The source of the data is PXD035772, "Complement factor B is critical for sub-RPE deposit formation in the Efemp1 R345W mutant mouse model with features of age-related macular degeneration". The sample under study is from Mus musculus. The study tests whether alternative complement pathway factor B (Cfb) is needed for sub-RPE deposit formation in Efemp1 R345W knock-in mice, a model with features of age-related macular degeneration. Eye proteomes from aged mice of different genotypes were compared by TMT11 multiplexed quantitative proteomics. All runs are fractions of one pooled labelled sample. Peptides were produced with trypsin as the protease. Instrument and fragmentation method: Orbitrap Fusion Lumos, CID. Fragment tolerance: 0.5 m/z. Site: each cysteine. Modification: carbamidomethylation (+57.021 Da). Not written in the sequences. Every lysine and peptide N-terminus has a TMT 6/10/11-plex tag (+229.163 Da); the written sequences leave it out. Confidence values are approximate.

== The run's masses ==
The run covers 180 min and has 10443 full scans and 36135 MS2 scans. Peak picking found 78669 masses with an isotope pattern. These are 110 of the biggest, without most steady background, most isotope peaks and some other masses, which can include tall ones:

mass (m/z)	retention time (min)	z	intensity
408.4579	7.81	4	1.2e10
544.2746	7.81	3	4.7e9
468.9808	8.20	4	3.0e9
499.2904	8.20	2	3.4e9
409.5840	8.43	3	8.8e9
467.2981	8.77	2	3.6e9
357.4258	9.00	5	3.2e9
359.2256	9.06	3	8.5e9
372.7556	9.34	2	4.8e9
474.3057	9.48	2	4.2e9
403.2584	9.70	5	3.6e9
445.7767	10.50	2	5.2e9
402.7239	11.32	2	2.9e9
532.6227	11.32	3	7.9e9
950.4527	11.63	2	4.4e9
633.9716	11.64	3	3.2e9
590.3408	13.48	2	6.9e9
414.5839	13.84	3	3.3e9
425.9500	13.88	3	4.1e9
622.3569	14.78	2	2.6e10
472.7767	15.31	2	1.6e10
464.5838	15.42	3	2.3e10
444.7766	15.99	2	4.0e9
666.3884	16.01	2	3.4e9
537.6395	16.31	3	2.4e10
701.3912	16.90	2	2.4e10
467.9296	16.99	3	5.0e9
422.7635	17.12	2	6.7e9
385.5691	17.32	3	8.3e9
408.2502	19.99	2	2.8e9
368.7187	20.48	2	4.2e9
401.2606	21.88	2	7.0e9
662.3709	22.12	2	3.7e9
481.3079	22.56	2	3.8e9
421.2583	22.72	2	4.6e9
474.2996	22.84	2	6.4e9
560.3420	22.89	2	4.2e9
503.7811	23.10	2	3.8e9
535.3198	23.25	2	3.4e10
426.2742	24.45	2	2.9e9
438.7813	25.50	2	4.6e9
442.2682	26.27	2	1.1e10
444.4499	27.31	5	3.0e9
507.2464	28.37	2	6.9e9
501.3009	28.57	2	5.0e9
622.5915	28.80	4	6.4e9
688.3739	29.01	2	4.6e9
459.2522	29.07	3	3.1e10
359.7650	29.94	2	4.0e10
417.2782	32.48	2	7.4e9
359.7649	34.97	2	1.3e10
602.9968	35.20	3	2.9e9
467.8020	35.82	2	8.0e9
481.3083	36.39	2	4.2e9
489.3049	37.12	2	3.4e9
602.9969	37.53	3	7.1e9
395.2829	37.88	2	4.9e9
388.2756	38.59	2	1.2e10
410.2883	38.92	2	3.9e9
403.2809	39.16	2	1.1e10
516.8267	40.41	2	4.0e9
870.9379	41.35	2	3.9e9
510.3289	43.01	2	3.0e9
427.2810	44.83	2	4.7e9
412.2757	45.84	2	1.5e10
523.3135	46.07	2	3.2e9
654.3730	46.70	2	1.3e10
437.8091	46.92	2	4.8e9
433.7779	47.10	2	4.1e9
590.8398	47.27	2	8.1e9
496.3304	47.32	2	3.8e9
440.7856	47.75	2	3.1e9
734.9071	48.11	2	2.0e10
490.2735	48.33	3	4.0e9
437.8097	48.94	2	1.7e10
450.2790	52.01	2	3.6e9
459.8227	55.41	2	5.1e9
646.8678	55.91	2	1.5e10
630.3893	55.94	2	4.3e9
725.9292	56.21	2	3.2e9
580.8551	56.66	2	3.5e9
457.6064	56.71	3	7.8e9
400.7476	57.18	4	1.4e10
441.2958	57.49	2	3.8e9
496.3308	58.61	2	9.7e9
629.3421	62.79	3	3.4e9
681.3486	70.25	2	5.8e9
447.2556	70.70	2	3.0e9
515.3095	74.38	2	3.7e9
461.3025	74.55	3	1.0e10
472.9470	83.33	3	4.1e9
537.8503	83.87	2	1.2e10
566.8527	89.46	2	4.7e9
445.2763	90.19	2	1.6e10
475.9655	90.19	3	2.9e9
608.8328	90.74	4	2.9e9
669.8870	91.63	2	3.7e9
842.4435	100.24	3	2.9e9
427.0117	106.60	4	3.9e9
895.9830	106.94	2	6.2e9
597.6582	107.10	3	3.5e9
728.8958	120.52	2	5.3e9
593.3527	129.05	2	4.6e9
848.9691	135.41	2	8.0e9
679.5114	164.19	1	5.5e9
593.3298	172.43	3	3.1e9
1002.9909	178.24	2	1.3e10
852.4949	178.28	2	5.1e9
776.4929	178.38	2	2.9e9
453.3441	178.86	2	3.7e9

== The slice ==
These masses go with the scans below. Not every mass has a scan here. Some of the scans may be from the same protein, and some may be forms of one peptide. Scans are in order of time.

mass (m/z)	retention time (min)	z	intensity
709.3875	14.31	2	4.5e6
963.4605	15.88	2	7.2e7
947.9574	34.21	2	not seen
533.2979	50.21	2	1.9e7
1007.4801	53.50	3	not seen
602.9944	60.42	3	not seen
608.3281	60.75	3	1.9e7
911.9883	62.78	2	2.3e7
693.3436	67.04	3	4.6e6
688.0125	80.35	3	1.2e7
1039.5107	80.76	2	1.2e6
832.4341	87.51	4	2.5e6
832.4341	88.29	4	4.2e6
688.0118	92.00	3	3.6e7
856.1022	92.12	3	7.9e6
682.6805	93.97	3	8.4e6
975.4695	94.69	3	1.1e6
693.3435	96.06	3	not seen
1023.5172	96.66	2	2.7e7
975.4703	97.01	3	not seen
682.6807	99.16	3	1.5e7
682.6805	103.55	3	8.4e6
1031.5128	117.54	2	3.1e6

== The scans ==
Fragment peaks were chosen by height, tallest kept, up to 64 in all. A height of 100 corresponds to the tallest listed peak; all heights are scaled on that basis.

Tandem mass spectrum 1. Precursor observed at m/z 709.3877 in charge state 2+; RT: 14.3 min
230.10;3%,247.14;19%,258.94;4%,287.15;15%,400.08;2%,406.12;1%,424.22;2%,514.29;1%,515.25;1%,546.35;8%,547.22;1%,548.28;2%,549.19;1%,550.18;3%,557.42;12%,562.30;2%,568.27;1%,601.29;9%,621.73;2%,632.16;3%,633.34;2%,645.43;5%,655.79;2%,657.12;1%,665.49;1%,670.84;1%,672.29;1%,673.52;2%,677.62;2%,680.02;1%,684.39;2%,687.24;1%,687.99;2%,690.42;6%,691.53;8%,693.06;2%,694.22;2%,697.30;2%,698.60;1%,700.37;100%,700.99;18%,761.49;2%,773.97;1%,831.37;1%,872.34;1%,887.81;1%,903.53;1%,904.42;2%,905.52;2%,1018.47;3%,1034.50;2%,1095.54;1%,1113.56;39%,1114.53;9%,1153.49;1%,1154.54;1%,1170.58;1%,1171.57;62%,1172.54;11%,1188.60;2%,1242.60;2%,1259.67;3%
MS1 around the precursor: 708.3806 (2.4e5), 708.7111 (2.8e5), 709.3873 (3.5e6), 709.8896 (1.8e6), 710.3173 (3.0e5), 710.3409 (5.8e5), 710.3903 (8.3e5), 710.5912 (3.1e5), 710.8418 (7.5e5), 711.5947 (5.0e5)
Ranked matches:
* GP(ox)P(ox)GSAGSP(ox)GK - 65%
Protein: Collagen alpha-1(I) chain (Col1a1, P11087), if the peptide is right
Marked peaks:
b1	287.15
y3	546.35
y3 M+1	547.22
y10-H2O 2+	557.42
y5-NH3	673.52
y5	690.42
precursor-H2O 2+	700.37
y8	905.52
y9	1018.47
y10-H2O	1113.56

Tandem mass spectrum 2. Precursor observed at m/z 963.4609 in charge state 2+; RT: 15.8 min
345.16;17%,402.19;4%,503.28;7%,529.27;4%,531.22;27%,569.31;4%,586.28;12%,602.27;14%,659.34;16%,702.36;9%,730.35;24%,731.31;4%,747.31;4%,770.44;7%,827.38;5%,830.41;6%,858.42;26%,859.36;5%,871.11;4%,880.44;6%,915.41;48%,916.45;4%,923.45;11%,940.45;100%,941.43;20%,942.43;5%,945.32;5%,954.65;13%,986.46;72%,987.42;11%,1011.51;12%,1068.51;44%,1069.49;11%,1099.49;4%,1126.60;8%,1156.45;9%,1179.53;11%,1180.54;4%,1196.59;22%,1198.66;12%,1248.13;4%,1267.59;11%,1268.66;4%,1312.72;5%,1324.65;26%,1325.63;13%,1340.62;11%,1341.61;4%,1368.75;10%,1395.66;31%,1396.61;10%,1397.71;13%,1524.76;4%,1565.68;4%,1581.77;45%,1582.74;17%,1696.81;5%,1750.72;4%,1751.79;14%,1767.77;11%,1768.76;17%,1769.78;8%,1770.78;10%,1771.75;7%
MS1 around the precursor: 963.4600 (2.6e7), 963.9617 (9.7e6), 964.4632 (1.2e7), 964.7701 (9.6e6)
Ranked matches:
* DGEAGAQGAP(ox)GP(ox)AGPAGER - 75%
Protein: Collagen alpha-1(I) chain (Col1a1, P11087), if the peptide is right
Marked peaks:
b1	345.16
b2	402.19
a3	503.28
y5	529.27
b3	531.22
y6-NH3	569.31
y6	586.28
b4	602.27
b5	659.34
a6	702.36
b6	730.35
b6 M+1	731.31
y8	770.44
y9	827.38
a7	830.41
b7	858.42
b7 M+1	859.36
b8	915.41
b8 M+1	916.45
y10-NH3	923.45
y10	940.45
y10 M+1	941.43
precursor-H2O 2+	954.65
b9	986.46
b9 M+1	987.42
y11	1011.51
y12	1068.51
y12 M+1	1069.49
b10	1099.49
b11	1156.45
y13-NH3	1179.53
y13-NH3 M+1	1180.54
y13	1196.59
y14	1267.59
y14 M+1	1268.66
a13	1312.72
y15	1324.65
y15 M+1	1325.63
b13	1340.62
b13 M+1	1341.61
y16	1395.66
y16 M+1	1396.61
b14	1397.71
y17	1524.76
b16	1565.68
y18	1581.77
y18 M+1	1582.74
b18	1751.79

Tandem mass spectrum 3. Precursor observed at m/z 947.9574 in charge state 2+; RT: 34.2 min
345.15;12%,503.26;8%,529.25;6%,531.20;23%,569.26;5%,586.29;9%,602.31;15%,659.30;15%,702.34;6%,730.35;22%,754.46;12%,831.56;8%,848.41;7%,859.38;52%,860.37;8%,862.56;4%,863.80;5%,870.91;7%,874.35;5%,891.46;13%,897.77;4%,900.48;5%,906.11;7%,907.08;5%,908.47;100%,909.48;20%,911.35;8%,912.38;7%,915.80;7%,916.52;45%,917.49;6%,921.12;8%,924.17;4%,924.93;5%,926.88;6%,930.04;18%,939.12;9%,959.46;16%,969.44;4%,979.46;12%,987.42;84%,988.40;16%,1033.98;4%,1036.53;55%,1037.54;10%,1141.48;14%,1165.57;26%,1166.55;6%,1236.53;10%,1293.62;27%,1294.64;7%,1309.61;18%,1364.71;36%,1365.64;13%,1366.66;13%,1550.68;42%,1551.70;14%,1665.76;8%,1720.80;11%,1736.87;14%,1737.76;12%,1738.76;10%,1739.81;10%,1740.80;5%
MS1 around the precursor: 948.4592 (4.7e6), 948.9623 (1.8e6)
Ranked matches:
* DGEAGAQ(deam)GAPGPAGPAGER - 99%
Protein: Collagen alpha-1(I) chain (Col1a1, P11087)
Marked peaks:
b1	345.15
a3	503.26
y5	529.25
b3	531.20
y6-NH3	569.26
y6	586.29
b4	602.31
b5	659.30
a6	702.34
b6	730.35
y8	754.46
b7	859.38
b7 M+1	860.37
y10-NH3	891.46
y10	908.47
y10 M+1	909.48
b8	916.52
b8 M+1	917.49
precursor-H2O 2+	939.12
a9	959.46
b9-H2O	969.44
y11	979.46
b9	987.42
b9 M+1	988.40
y12	1036.53
y12 M+1	1037.54
b11	1141.48
y13	1165.57
y13 M+1	1166.55
y14	1236.53
y15	1293.62
y15 M+1	1294.64
b13	1309.61
y16	1364.71
y16 M+1	1365.64
b14	1366.66
y18	1550.68
y18 M+1	1551.70
b18	1720.80

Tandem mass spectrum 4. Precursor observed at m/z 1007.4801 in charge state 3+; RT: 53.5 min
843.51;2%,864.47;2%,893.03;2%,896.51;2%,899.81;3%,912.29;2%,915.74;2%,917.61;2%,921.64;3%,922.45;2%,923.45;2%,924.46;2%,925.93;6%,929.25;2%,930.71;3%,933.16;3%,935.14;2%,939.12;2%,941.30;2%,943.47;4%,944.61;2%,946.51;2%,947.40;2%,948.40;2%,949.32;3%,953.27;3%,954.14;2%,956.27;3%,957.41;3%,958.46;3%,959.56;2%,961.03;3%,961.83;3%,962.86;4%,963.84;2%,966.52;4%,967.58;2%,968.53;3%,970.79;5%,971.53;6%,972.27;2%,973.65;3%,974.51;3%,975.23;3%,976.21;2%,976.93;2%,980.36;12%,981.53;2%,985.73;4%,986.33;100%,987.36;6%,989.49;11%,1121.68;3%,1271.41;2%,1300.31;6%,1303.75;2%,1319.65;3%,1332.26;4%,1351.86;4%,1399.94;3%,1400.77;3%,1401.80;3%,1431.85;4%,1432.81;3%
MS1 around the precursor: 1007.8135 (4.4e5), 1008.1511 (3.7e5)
Ranked matches: not identified

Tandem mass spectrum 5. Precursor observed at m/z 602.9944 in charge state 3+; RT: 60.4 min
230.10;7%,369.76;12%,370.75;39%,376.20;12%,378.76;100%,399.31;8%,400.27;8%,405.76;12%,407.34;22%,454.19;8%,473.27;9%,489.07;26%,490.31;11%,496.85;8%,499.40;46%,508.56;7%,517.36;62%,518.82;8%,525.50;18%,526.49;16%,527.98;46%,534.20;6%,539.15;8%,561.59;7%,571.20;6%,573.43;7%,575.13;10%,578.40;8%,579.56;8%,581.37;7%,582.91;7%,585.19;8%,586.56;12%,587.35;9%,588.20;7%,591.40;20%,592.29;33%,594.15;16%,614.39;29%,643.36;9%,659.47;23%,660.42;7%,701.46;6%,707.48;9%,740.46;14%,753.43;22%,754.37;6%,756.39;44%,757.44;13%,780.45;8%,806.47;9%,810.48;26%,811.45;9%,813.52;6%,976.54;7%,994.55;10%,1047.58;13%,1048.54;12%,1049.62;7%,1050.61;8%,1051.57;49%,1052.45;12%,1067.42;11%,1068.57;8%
Ranked matches:
* GPSGPQGPSGPP(ox)GP(ox)K - 40%
* GPSGPQGPSGP(ox)P(ox)GPK - 25%
* GPSGPQGPSGP(ox)PGP(ox)K - 5%
Protein: Collagen alpha-1(I) chain (Col1a1, P11087), if the peptide is right
Marked peaks (best match):
y1	376.20
y5 2+	378.76
b7 2+	405.76
y6 2+	407.34
y2 or b9-H2O 2+	489.07
y8 2+	499.40
b10-H2O 2+	517.36
y9 2+	527.98
b11 2+	575.13
y10-H2O 2+	582.91
y10 2+	592.29
y4	659.47
y4 M+1	660.42
b14-H2O 2+	707.48
b6	753.43
b6 M+1	754.37
y5	756.39
y5 M+1	757.44
b7	810.48
b7 M+1	811.45
y6	813.52
b9-H2O	976.54
b9	994.55
b10	1051.57
b10 M+1	1052.45

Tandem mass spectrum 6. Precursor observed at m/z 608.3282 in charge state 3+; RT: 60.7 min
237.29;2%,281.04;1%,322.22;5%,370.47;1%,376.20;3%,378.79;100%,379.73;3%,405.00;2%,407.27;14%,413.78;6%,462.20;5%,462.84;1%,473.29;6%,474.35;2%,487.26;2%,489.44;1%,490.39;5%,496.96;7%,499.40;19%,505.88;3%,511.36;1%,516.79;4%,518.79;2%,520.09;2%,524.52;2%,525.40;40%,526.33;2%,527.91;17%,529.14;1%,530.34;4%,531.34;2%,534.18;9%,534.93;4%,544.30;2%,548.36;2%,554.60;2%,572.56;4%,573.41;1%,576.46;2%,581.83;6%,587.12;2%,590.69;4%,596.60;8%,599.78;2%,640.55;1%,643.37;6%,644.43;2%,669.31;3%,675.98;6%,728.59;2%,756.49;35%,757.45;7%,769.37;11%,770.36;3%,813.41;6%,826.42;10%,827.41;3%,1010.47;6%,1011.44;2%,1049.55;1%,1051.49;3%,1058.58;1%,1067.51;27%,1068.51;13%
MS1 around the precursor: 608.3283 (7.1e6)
Ranked matches:
* GP(ox)SGPQGPSGP(ox)P(ox)GPK - 70%
Protein: Collagen alpha-1(I) chain (Col1a1, P11087), if the peptide is right
Marked peaks:
y4 2+	322.22
y1	376.20
y5 2+	378.79
y6 2+	407.27
b7 2+	413.78
b8 2+	462.20
y2	473.29
y2 M+1	474.35
y8 2+	499.40
b9 2+	505.88
b10-H2O 2+	525.40
y9 2+	527.91
y3	530.34
y3 M+1	531.34
b10 2+	534.18
b4	544.30
b11-H2O 2+	581.83
b11 2+	590.69
y4	643.37
y4 M+1	644.43
b13 2+	675.98
y5	756.49
y5 M+1	757.45
b6	769.37
b6 M+1	770.36
y6	813.41
b7	826.42
b7 M+1	827.41
b9	1010.47
b9 M+1	1011.44
b10	1067.51
b10 M+1	1068.51

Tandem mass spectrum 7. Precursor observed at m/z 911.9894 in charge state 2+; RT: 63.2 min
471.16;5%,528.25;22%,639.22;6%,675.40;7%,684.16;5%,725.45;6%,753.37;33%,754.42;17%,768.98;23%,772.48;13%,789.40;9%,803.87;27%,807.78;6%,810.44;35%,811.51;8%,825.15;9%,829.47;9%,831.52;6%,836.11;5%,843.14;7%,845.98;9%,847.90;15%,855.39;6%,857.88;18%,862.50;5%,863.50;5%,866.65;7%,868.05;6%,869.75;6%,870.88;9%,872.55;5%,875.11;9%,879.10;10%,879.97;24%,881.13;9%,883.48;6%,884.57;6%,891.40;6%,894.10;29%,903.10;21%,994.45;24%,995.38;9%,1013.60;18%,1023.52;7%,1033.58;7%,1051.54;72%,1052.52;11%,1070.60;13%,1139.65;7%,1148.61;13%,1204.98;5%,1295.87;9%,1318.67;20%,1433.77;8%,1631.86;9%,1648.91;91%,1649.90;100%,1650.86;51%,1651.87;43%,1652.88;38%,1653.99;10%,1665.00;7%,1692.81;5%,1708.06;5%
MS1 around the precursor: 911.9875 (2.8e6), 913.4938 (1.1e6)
Ranked matches:
* GPSGPQGPSGP(ox)P(ox)GP(ox)K - 45%
Protein: Collagen alpha-1(I) chain (Col1a1, P11087), if the peptide is right
Marked peaks:
b3	471.16
b4	528.25
a6	725.45
b6	753.37
y14 2+	768.98
y5	772.48
b7	810.44
b7 M+1	811.51
y6	829.47
precursor-H2O 2+	903.10
b9	994.45
b9 M+1	995.38
y8	1013.60
a10	1023.52
b10-H2O	1033.58
b10	1051.54
y9	1070.60
y11	1295.87

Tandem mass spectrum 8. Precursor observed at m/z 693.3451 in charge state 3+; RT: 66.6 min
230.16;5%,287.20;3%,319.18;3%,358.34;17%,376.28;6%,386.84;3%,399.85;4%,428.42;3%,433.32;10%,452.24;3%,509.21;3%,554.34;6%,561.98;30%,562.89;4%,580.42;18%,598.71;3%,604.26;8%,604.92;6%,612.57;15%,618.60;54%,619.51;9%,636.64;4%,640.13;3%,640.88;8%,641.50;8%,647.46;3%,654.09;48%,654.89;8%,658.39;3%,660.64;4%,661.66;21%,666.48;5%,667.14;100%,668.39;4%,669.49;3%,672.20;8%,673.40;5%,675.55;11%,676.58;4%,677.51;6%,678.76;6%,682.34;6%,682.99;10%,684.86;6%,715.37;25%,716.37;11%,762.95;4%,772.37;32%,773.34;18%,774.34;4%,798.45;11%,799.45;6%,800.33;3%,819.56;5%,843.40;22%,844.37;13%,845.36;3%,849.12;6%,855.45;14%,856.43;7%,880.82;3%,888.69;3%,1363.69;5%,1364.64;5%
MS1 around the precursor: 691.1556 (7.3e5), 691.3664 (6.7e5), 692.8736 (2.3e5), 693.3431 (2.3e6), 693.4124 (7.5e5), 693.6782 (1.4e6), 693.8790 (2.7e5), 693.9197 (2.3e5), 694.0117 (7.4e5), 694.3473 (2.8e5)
Ranked matches:
* GPP(ox)GPM(ox)GPP(ox)GLAGPP(ox)GESGR - 40%
* GPP(ox)GP(ox)MGPP(ox)GLAGPP(ox)GESGR - 25%
Protein: Collagen alpha-1(I) chain (Col1a1, P11087), if the peptide is right
Marked peaks (best match):
b1	287.20
y3	319.18
y7 2+	358.34
y8 2+	386.84
b4	554.34
b10 2+	561.98
y13 2+	612.57
b11 2+	618.60
y14 2+	640.88
b12 2+	654.09
b13 2+	682.34
y7	715.37
y7 M+1	716.37
y16 2+	762.95
y8	772.37
y8 M+1	773.34
b6	798.45
b6 M+1	799.45
y9	843.40
y9 M+1	844.37
b7	855.45
b7 M+1	856.43
b13	1363.69
b13 M+1	1364.64

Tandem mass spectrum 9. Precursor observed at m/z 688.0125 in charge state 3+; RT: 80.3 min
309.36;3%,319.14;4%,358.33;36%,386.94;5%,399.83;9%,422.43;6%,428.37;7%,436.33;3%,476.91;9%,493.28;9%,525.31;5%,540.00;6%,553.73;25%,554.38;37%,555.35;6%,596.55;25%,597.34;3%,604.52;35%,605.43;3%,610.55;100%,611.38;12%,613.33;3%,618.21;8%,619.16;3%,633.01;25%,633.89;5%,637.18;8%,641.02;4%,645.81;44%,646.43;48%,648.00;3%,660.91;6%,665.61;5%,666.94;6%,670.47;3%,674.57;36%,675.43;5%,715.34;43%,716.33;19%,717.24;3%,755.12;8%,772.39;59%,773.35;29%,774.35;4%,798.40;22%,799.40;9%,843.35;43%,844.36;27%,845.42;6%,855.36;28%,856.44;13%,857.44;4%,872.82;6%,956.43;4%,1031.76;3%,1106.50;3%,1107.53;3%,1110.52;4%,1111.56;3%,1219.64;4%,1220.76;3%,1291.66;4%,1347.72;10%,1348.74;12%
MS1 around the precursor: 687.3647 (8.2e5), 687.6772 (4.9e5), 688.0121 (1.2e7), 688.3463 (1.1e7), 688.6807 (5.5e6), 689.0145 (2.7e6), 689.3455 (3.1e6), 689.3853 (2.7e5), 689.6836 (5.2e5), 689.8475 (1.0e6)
Ranked matches:
* GPP(ox)GPM(ox)GPPGLAGPP(ox)GESGR - 40%
* GPP(ox)GP(ox)MGPPGLAGPP(ox)GESGR - 30%
Protein: Collagen alpha-1(I) chain (Col1a1, P11087), if the peptide is right
Marked peaks (best match):
y3	319.14
y7 2+	358.33
b6 2+	399.83
b8 2+	476.91
b10 2+	553.73
y13 2+	604.52
b11 2+	610.55
y6	618.21
y6 M+1	619.16
y14 2+	633.01
b12 2+	645.81
b13 2+	674.57
y7	715.34
y7 M+1	716.33
y16 2+	755.12
y8	772.39
y8 M+1	773.35
b6	798.40
b6 M+1	799.40
y9	843.35
y9 M+1	844.36
b7	855.36
b7 M+1	856.44
y10	956.43
b10	1106.50
y12	1110.52
y12 M+1	1111.56
b11	1219.64
b11 M+1	1220.76
b13	1347.72

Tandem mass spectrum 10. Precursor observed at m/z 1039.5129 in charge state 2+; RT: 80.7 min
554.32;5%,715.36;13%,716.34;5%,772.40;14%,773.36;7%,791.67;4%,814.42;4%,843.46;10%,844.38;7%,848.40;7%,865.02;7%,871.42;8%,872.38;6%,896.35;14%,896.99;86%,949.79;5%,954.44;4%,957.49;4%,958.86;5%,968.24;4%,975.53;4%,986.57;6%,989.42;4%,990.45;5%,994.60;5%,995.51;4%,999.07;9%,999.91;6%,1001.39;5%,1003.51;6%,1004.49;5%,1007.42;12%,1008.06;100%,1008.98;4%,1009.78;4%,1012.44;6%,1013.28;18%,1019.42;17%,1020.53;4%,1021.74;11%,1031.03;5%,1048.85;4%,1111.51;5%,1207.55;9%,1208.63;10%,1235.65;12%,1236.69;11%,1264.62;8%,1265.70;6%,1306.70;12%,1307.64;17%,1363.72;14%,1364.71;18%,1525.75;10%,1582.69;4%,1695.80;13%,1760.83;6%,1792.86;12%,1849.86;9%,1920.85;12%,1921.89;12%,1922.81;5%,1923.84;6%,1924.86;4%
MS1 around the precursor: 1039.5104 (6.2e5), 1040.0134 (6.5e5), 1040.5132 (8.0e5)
Ranked matches:
* GPP(ox)GP(ox)M(ox)GPPGLAGPP(ox)GESGR - 55%
* GP(ox)P(ox)GPM(ox)GPPGLAGPP(ox)GESGR - 5%
Protein: Collagen alpha-1(I) chain (Col1a1, P11087), if the peptide is right
Marked peaks (best match):
b4	554.32
y7	715.36
y7 M+1	716.34
y8	772.40
y8 M+1	773.36
b6	814.42
y9	843.46
b7	871.42
b7 M+1	872.38
y19 2+	896.35
y13	1207.55
b11	1235.65
b11 M+1	1236.69
y14	1264.62
y14 M+1	1265.70
b12	1306.70
b13	1363.72

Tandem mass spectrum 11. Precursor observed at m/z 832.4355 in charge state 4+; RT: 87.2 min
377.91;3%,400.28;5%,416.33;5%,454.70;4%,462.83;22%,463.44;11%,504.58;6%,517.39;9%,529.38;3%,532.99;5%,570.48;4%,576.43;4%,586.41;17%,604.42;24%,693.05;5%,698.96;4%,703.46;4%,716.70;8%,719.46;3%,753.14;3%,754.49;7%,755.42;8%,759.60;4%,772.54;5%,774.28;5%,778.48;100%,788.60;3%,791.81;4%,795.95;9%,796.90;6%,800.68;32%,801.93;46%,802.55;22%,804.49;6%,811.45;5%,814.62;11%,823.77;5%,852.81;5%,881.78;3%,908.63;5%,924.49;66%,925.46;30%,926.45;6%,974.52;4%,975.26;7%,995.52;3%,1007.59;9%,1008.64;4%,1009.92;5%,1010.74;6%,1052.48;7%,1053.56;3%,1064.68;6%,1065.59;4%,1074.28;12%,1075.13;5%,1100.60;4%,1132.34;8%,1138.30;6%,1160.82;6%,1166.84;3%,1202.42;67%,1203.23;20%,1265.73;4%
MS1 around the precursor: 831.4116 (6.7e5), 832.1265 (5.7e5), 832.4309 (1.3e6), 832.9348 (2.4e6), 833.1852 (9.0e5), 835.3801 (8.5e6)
Against scan 3, this peptide measures about 1431.81 Da heavier. Recurring here: scan 3's y5, y6 and y8.
Ranked matches:
* GLP(ox)GPP(ox)GAVGPAGKDGEAGAQGAP(ox)GPAGPAGER - 70%
Protein: Collagen alpha-1(I) chain (Col1a1, P11087), if the peptide is right
Marked peaks:
b2	400.28
y10 2+	462.83
y5	529.38
b4	570.48
y6	586.41
y8	754.49
y9	811.45
b8	908.63
y10	924.49
y10 M+1	925.46
y11	995.52
b9	1007.59
b9 M+1	1008.64
y12	1052.48
y12 M+1	1053.56
b10	1064.68
b10 M+1	1065.59
b20 2+	1074.28
y23 2+	1132.34
b21 2+	1138.30
y24 2+	1160.82
b22 2+	1166.84
b23 2+	1202.42

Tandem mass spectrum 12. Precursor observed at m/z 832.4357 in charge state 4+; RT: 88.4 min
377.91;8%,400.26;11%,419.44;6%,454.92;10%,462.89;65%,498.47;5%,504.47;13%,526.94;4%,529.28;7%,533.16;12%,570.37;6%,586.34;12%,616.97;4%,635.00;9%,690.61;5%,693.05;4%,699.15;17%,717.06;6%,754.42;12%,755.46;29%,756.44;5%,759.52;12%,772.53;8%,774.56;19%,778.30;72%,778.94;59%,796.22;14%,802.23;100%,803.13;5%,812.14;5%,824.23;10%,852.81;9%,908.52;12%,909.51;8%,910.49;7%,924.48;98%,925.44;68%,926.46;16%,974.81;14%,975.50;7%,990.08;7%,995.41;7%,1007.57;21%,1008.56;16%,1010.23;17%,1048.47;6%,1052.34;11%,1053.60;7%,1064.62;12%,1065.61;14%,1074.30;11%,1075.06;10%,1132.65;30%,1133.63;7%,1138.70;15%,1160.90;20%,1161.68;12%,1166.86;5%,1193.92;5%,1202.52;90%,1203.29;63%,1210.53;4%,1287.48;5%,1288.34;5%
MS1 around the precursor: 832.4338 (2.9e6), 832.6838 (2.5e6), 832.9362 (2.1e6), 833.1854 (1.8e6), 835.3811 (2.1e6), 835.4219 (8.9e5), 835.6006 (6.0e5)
Against scan 3, the neutral mass is about 1431.81 Da heavier. Shared peaks include scan 3's y5, y6 and y8.
Ranked matches:
* GLP(ox)GPP(ox)GAVGPAGKDGEAGAQGAP(ox)GPAGPAGER - 65%
Protein: Collagen alpha-1(I) chain (Col1a1, P11087), if the peptide is right
Marked peaks:
y8 2+	377.91
b2	400.26
y10 2+	462.89
y11 2+	498.47
b9 2+	504.47
y12 2+	526.94
y5	529.28
b4	570.37
y6	586.34
y16 2+	690.61
y21 3+	699.15
y8	754.42
b14 2+	824.23
b8	908.52
b8 M+1	909.51
y10	924.48
y10 M+1	925.44
b17 2+	974.81
y11	995.41
b9	1007.57
b9 M+1	1008.56
b18 2+	1010.23
y12	1052.34
b10	1064.62
b20 2+	1074.30
y24 2+	1160.90
b22 2+	1166.86
b23 2+	1202.52
b25 2+	1287.48

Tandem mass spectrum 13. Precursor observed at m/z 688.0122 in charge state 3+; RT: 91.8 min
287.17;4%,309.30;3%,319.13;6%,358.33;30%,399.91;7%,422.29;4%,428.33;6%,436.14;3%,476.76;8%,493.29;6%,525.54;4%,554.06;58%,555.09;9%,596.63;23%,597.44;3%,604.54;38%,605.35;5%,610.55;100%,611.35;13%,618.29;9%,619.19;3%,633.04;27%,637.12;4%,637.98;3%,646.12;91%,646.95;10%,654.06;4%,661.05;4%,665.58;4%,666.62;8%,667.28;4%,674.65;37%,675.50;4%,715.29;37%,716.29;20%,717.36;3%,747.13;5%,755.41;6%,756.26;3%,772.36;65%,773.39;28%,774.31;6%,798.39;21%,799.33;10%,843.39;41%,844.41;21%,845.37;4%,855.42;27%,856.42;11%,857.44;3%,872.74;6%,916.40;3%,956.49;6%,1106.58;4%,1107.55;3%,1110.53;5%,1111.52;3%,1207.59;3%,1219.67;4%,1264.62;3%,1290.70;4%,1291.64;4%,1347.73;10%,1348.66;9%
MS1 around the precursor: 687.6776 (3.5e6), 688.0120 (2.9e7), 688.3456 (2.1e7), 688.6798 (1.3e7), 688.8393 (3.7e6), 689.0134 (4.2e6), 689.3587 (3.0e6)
Ranked matches:
* GPP(ox)GP(ox)MGPPGLAGPP(ox)GESGR - 30%
* GP(ox)P(ox)GPMGPPGLAGPP(ox)GESGR - 25%
* GPP(ox)GPM(ox)GPPGLAGPP(ox)GESGR - 15%
Protein: Collagen alpha-1(I) chain (Col1a1, P11087), if the peptide is right
Marked peaks (best match):
b1	287.17
y3	319.13
y7 2+	358.33
y9 2+	422.29
b8 2+	476.76
b10 2+	554.06
y13 2+	604.54
b11 2+	610.55
y6	618.29
y6 M+1	619.19
y14 2+	633.04
b12 2+	646.12
b5	667.28
b13 2+	674.65
y7	715.29
y7 M+1	716.29
y8	772.36
y8 M+1	773.39
b6	798.39
b6 M+1	799.33
y9	843.39
y9 M+1	844.41
b7	855.42
b7 M+1	856.42
y10	956.49
b10	1106.58
y12	1110.53
y12 M+1	1111.52
y13	1207.59
b11	1219.67
y14	1264.62
b12	1290.70
b13	1347.73
b13 M+1	1348.66

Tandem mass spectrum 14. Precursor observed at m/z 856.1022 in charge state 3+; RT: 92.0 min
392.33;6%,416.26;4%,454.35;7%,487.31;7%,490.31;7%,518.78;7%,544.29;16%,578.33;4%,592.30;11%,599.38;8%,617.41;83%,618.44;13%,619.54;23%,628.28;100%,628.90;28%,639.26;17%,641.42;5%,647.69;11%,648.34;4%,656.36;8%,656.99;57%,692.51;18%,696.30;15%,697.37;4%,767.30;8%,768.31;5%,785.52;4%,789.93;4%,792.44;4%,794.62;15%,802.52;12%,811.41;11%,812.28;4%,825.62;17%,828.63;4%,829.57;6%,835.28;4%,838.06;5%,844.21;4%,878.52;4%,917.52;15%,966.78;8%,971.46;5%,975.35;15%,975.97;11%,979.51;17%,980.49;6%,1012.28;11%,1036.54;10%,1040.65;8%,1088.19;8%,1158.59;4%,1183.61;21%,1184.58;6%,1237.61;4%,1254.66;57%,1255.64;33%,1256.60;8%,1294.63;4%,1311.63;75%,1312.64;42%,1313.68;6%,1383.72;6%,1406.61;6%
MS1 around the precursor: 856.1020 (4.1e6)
Ranked matches:
* GEAGPP(ox)GPAGFAGPP(ox)GADGQP(ox)GAK - 70%
Protein: Collagen alpha-1(I) chain (Col1a1, P11087), if the peptide is right
Marked peaks:
b2	416.26
b4	544.29
b11 2+	592.30
y4-H2O	599.38
y4	617.41
y4 M+1	618.44
b12 2+ or y11 2+	628.28
b5	641.42
b13 2+	656.36
y12 2+	656.99
y13 2+	692.51
b16 2+	789.93
y15 2+	794.62
y6	802.52
b7	811.41
b7 M+1	812.28
b17 2+	825.62
y17 2+	878.52
y7	917.52
y8-NH3	971.46
b20 2+	975.35
b9	979.51
b9 M+1	980.49
y20 2+	1012.28
b10	1036.54
y21 2+	1040.65
y10	1158.59
b11	1183.61
b11 M+1	1184.58
y11-H2O	1237.61
b12	1254.66
y11	1255.64
y11 M+1	1256.60
y12-H2O	1294.63
b13	1311.63
y13	1383.72

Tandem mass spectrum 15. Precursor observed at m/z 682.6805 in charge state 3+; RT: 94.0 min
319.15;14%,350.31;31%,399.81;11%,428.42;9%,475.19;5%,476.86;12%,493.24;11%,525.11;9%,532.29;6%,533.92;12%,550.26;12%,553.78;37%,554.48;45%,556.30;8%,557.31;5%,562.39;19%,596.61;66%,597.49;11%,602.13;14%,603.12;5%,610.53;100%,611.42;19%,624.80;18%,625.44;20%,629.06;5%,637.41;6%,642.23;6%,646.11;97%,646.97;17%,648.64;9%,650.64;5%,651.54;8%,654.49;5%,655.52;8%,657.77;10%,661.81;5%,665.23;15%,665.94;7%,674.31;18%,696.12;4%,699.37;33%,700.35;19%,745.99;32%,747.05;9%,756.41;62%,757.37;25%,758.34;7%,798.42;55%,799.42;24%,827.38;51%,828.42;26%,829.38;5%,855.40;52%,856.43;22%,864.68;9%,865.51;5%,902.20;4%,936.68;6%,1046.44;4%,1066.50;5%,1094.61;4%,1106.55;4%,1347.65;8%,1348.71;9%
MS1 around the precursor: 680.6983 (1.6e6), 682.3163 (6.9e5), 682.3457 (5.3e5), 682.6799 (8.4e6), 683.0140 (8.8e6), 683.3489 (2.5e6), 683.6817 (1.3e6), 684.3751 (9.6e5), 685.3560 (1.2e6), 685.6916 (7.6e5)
Ranked matches:
* GPP(ox)GPM(ox)GPPGLAGPPGESGR - 45%
* GPP(ox)GP(ox)MGPPGLAGPPGESGR - 25%
Protein: Collagen alpha-1(I) chain (Col1a1, P11087), if the peptide is right
Marked peaks (best match):
y3	319.15
y7 2+	350.31
b6 2+	399.81
b7 2+	428.42
b8 2+	476.86
b10 2+	553.78
y13 2+	596.61
b11 2+	610.53
y14 2+	624.80
b12 2+	646.11
b13 2+	674.31
y7	699.37
y7 M+1	700.35
y8	756.41
y8 M+1	757.37
b6	798.42
b6 M+1	799.42
y9	827.38
y9 M+1	828.42
b7	855.40
b7 M+1	856.43
b17 2+	864.68
b19 2+	936.68
y12	1094.61
b10	1106.55
b13	1347.65
b13 M+1	1348.71

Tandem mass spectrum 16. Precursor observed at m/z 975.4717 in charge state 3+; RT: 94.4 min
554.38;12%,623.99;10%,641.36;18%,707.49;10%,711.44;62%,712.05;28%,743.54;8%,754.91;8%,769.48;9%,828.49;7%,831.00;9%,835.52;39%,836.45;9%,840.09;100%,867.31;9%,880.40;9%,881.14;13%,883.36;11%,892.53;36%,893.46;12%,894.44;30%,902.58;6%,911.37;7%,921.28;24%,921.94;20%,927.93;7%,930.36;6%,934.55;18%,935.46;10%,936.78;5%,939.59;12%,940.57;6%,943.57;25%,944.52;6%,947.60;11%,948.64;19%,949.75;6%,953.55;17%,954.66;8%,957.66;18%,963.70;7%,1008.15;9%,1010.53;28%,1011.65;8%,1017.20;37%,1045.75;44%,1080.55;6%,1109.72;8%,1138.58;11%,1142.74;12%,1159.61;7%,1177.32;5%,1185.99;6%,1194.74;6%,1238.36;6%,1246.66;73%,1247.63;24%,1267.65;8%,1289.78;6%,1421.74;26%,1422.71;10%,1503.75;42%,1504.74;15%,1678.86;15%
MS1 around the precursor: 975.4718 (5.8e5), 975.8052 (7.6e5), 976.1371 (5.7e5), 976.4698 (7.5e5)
Ranked matches: no reliable match

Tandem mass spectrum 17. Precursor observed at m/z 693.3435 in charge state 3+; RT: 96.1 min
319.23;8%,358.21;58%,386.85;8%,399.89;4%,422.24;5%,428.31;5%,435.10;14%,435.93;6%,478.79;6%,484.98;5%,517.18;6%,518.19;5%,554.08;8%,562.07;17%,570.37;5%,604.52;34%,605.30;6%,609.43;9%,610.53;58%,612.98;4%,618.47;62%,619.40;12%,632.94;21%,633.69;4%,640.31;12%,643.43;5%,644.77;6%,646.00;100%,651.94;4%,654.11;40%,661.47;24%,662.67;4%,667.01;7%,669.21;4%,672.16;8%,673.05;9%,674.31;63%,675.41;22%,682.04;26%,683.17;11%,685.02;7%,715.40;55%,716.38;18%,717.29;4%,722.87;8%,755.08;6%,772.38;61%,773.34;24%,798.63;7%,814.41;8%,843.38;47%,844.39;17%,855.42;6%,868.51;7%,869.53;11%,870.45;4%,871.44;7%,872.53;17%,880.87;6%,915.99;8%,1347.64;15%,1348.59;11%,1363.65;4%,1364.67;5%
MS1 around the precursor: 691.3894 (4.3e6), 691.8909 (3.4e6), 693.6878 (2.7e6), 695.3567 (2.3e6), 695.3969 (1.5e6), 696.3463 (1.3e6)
Ranked matches:
* GP(ox)P(ox)GPM(ox)GPPGLAGPP(ox)GESGR - 25%
* GP(ox)P(ox)GP(ox)MGPPGLAGPP(ox)GESGR - 15%
* GPP(ox)GP(ox)M(ox)GPPGLAGPP(ox)GESGR - 15%
* GPP(ox)GPM(ox)GPP(ox)GLAGPP(ox)GESGR - 5%
Protein: Collagen alpha-1(I) chain (Col1a1, P11087), if the peptide is right
Marked peaks (best match):
y3	319.23
y7 2+	358.21
y8 2+	386.85
y9 2+	422.24
y10 2+	478.79
b10 2+	562.07
b4	570.37
y13 2+	604.52
b11-H2O 2+	609.43
b11 2+ or y6	618.47
y14 2+	632.94
b12 2+	654.11
y7	715.40
y7 M+1	716.38
y16 2+	755.08
y8	772.38
y8 M+1	773.34
b6	814.41
y9	843.38
y9 M+1	844.39
b7	871.44
b13	1363.65

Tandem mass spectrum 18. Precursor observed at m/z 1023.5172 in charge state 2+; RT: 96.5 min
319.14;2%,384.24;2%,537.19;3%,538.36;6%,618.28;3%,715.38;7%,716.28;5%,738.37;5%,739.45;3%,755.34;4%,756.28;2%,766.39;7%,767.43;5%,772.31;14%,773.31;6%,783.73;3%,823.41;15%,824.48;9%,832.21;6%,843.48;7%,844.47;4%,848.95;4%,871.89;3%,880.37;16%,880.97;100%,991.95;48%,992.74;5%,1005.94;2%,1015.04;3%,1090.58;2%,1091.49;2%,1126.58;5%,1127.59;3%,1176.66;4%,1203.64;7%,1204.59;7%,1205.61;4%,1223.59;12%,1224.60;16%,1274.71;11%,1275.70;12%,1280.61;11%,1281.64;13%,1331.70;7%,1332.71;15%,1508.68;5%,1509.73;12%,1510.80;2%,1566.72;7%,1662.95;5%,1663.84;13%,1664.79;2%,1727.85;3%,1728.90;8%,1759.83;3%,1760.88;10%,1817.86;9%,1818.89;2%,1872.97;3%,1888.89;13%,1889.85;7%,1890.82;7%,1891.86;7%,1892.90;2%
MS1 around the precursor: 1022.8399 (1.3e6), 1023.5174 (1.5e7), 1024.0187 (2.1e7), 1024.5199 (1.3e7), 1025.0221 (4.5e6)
Ranked matches:
* GPPGPMGPP(ox)GLAGPP(ox)GESGR - 70%
Protein: Collagen alpha-1(I) chain (Col1a1, P11087), if the peptide is right
Marked peaks:
y3	319.14
b2	384.24
b4	538.36
y6	618.28
y7	715.38
a6	738.37
y8-NH3	755.34
y8-NH3 M+1	756.28
b6	766.39
y8	772.31
y8 M+1	773.31
b7	823.41
b7 M+1	824.48
y9	843.48
y9 M+1	844.47
y19 2+	880.37
b10	1090.58
y12	1126.58
y12 M+1	1127.59
b11	1203.64
y13	1223.59
b12	1274.71
y14	1280.61
b13	1331.70
y16	1508.68
b17	1727.85
y19	1759.83

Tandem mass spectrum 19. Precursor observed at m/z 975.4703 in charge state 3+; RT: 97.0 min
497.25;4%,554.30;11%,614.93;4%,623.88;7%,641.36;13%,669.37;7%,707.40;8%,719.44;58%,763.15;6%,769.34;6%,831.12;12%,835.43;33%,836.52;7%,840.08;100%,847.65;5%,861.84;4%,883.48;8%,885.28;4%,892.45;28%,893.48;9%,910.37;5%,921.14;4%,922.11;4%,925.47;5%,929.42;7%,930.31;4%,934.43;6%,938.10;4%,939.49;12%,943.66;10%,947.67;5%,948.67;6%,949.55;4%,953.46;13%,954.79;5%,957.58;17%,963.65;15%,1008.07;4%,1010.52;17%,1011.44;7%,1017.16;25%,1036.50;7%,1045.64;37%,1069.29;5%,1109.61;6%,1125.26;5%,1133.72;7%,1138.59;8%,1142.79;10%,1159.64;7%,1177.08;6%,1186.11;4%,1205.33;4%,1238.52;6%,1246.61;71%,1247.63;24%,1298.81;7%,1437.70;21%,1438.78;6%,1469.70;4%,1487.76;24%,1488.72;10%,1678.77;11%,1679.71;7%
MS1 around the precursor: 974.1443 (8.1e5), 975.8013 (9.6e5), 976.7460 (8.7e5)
Ranked matches: not identified

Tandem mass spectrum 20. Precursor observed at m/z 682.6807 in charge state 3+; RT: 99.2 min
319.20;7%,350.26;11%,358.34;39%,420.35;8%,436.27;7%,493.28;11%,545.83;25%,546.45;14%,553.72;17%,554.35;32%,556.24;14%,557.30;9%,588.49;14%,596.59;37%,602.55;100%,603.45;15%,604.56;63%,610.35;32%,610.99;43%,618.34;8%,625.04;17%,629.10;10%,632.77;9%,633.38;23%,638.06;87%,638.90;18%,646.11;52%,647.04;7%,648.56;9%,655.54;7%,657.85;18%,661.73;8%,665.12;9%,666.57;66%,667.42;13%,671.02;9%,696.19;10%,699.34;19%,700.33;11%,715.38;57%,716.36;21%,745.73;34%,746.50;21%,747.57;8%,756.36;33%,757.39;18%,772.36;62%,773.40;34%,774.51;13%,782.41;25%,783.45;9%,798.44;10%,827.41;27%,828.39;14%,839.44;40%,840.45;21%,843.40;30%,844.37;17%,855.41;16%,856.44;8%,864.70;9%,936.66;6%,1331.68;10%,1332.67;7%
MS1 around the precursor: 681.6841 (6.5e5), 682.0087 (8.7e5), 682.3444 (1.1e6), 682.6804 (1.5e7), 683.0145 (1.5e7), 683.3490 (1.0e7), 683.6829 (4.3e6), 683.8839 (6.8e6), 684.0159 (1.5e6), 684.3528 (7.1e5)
Ranked matches:
* GPP(ox)GPMGPPGLAGPP(ox)GESGR - 35%
Protein: Collagen alpha-1(I) chain (Col1a1, P11087), if the peptide is right
Marked peaks:
y3	319.20
y7 2+	358.34
b7 2+	420.35
b10 2+	545.83
b4	554.35
y12 2+	556.24
b11 2+	602.55
y13 2+	604.56
y6	618.34
y14 2+	632.77
b12 2+	638.06
b13 2+	666.57
y7	715.38
y7 M+1	716.36
y8	772.36
y8 M+1	773.40
b6	782.41
b6 M+1	783.45
b7	839.44
b7 M+1	840.45
y9	843.40
y9 M+1	844.37
b17-H2O 2+	855.41
b17 2+	864.70
b13	1331.68
b13 M+1	1332.67

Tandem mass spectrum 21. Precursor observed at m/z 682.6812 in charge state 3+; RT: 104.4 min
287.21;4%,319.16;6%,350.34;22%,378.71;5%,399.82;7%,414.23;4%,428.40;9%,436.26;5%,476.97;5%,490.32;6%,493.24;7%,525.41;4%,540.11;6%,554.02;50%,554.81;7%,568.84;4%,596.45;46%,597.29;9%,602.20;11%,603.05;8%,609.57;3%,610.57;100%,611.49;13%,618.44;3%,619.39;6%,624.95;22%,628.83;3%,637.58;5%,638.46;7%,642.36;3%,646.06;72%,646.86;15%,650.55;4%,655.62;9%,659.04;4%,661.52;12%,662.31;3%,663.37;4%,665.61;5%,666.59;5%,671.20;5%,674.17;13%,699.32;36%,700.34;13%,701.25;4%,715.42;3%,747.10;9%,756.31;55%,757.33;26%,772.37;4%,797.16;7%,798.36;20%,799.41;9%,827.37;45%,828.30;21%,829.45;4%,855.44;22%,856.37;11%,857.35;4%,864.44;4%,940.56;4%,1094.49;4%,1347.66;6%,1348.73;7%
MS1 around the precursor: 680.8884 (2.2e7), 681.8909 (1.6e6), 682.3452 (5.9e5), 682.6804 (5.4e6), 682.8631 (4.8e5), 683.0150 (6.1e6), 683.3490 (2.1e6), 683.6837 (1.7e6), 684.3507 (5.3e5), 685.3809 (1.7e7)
Ranked matches:
* GPP(ox)GPM(ox)GPPGLAGPPGESGR - 50%
* GPP(ox)GP(ox)MGPPGLAGPPGESGR - 25%
* GP(ox)P(ox)GPMGPPGLAGPPGESGR - 5%
Protein: Collagen alpha-1(I) chain (Col1a1, P11087)
Marked peaks (best match):
b1	287.21
y3	319.16
y7 2+	350.34
y8 2+	378.71
y9 2+	414.23
b7 2+	428.40
b10 2+	554.02
y13 2+	596.45
y6	602.20
b11 2+	610.57
y14 2+	624.95
b12 2+	646.06
b13 2+	674.17
y7	699.32
y7 M+1	700.34
y16 2+	747.10
y8	756.31
y8 M+1	757.33
b6	798.36
b6 M+1	799.41
y9	827.37
y9 M+1	828.30
b7 or b17-H2O 2+	855.44
b17 2+	864.44
y10	940.56
y12	1094.49
b13	1347.66

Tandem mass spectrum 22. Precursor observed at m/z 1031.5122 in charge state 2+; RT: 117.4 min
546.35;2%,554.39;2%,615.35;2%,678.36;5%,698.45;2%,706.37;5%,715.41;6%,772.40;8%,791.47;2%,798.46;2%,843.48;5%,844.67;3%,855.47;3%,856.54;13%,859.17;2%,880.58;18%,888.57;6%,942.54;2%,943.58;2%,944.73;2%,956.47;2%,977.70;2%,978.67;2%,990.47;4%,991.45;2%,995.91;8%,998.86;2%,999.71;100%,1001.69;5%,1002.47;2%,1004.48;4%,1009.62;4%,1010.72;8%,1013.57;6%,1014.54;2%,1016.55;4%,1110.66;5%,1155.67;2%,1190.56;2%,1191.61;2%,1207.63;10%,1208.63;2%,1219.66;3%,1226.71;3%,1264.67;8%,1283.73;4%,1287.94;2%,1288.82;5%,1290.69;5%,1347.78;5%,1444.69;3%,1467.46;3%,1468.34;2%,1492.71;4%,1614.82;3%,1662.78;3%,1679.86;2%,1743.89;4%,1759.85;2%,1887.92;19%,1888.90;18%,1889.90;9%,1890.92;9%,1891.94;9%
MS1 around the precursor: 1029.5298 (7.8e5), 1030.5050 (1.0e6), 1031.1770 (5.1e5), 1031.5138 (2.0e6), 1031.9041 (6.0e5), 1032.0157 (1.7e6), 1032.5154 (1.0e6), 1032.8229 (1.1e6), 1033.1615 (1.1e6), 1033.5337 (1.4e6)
Ranked matches:
* GPP(ox)GPM(ox)GPPGLAGPP(ox)GESGR - 35%
* GP(ox)P(ox)GPMGPPGLAGPP(ox)GESGR - 15%
* GP(ox)PGPM(ox)GPPGLAGPP(ox)GESGR - 10%
Protein: Collagen alpha-1(I) chain (Col1a1, P11087), if the peptide is right
Marked peaks (best match):
b4	554.39
y7-NH3	698.45
y15 2+	706.37
y7	715.41
y8	772.40
b6	798.46
y9	843.48
y9 M+1	844.67
b7	855.47
y19 2+	888.57
y11	1013.57
y11 M+1	1014.54
y12	1110.66
y13-NH3	1190.56
y13-NH3 M+1	1191.61
y13	1207.63
y13 M+1	1208.63
b11	1219.66
y14	1264.67
b12	1290.69
b13	1347.78
b14	1444.69
b16	1614.82
b17	1743.89
b19	1887.92
b19 M+1	1888.90

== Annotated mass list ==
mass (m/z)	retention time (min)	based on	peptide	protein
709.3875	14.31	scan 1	GP(ox)P(ox)GSAGSP(ox)GK (uncertain)	Col1a1, if the peptide is right
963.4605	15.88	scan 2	DGEAGAQGAP(ox)GP(ox)AGPAGER (uncertain)	Col1a1, if the peptide is right
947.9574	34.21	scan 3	DGEAGAQ(deam)GAPGPAGPAGER	Col1a1
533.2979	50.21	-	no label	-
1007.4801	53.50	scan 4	no label	-
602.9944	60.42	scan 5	GPSGPQGPSGPP(ox)GP(ox)K (only a guess)	Col1a1, if the peptide is right
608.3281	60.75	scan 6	GP(ox)SGPQGPSGP(ox)P(ox)GPK (uncertain)	Col1a1, if the peptide is right
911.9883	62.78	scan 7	GPSGPQGPSGP(ox)P(ox)GP(ox)K (only a guess)	Col1a1, if the peptide is right
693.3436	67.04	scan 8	GPP(ox)GPM(ox)GPP(ox)GLAGPP(ox)GESGR (only a guess)	Col1a1, if the peptide is right
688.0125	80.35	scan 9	GPP(ox)GPM(ox)GPPGLAGPP(ox)GESGR (only a guess)	Col1a1, if the peptide is right
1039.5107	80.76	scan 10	GPP(ox)GP(ox)M(ox)GPPGLAGPP(ox)GESGR (uncertain)	Col1a1, if the peptide is right
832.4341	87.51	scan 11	GLP(ox)GPP(ox)GAVGPAGKDGEAGAQGAP(ox)GPAGPAGER (uncertain)	Col1a1, if the peptide is right
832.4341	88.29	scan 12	GLP(ox)GPP(ox)GAVGPAGKDGEAGAQGAP(ox)GPAGPAGER (uncertain)	Col1a1, if the peptide is right
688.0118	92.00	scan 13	GPP(ox)GP(ox)MGPPGLAGPP(ox)GESGR (only a guess)	Col1a1, if the peptide is right
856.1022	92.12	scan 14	GEAGPP(ox)GPAGFAGPP(ox)GADGQP(ox)GAK (uncertain)	Col1a1, if the peptide is right
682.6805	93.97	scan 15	GPP(ox)GPM(ox)GPPGLAGPPGESGR (only a guess)	Col1a1, if the peptide is right
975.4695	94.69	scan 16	no label	-
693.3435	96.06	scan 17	GP(ox)P(ox)GPM(ox)GPPGLAGPP(ox)GESGR (only a guess)	Col1a1, if the peptide is right
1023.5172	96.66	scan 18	GPPGPMGPP(ox)GLAGPP(ox)GESGR (uncertain)	Col1a1, if the peptide is right
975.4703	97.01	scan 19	no label	-
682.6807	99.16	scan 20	GPP(ox)GPMGPPGLAGPP(ox)GESGR (only a guess)	Col1a1, if the peptide is right
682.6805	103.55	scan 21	GPP(ox)GPM(ox)GPPGLAGPPGESGR (site uncertain)	Col1a1
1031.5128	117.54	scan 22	GPP(ox)GPM(ox)GPPGLAGPP(ox)GESGR (only a guess)	Col1a1, if the peptide is right

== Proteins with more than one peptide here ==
- Scans 3 and 21: 2 peptides of Collagen alpha-1(I) chain (Col1a1, P11087). These scans cover residues 602-620 and 984-1003 of its 1453 residues. Scans 1, 2, 5, 6, 7, 8, 9, 10, 11, 12, 13, 14, 15, 17, 18, 20 and 22 may belong here too.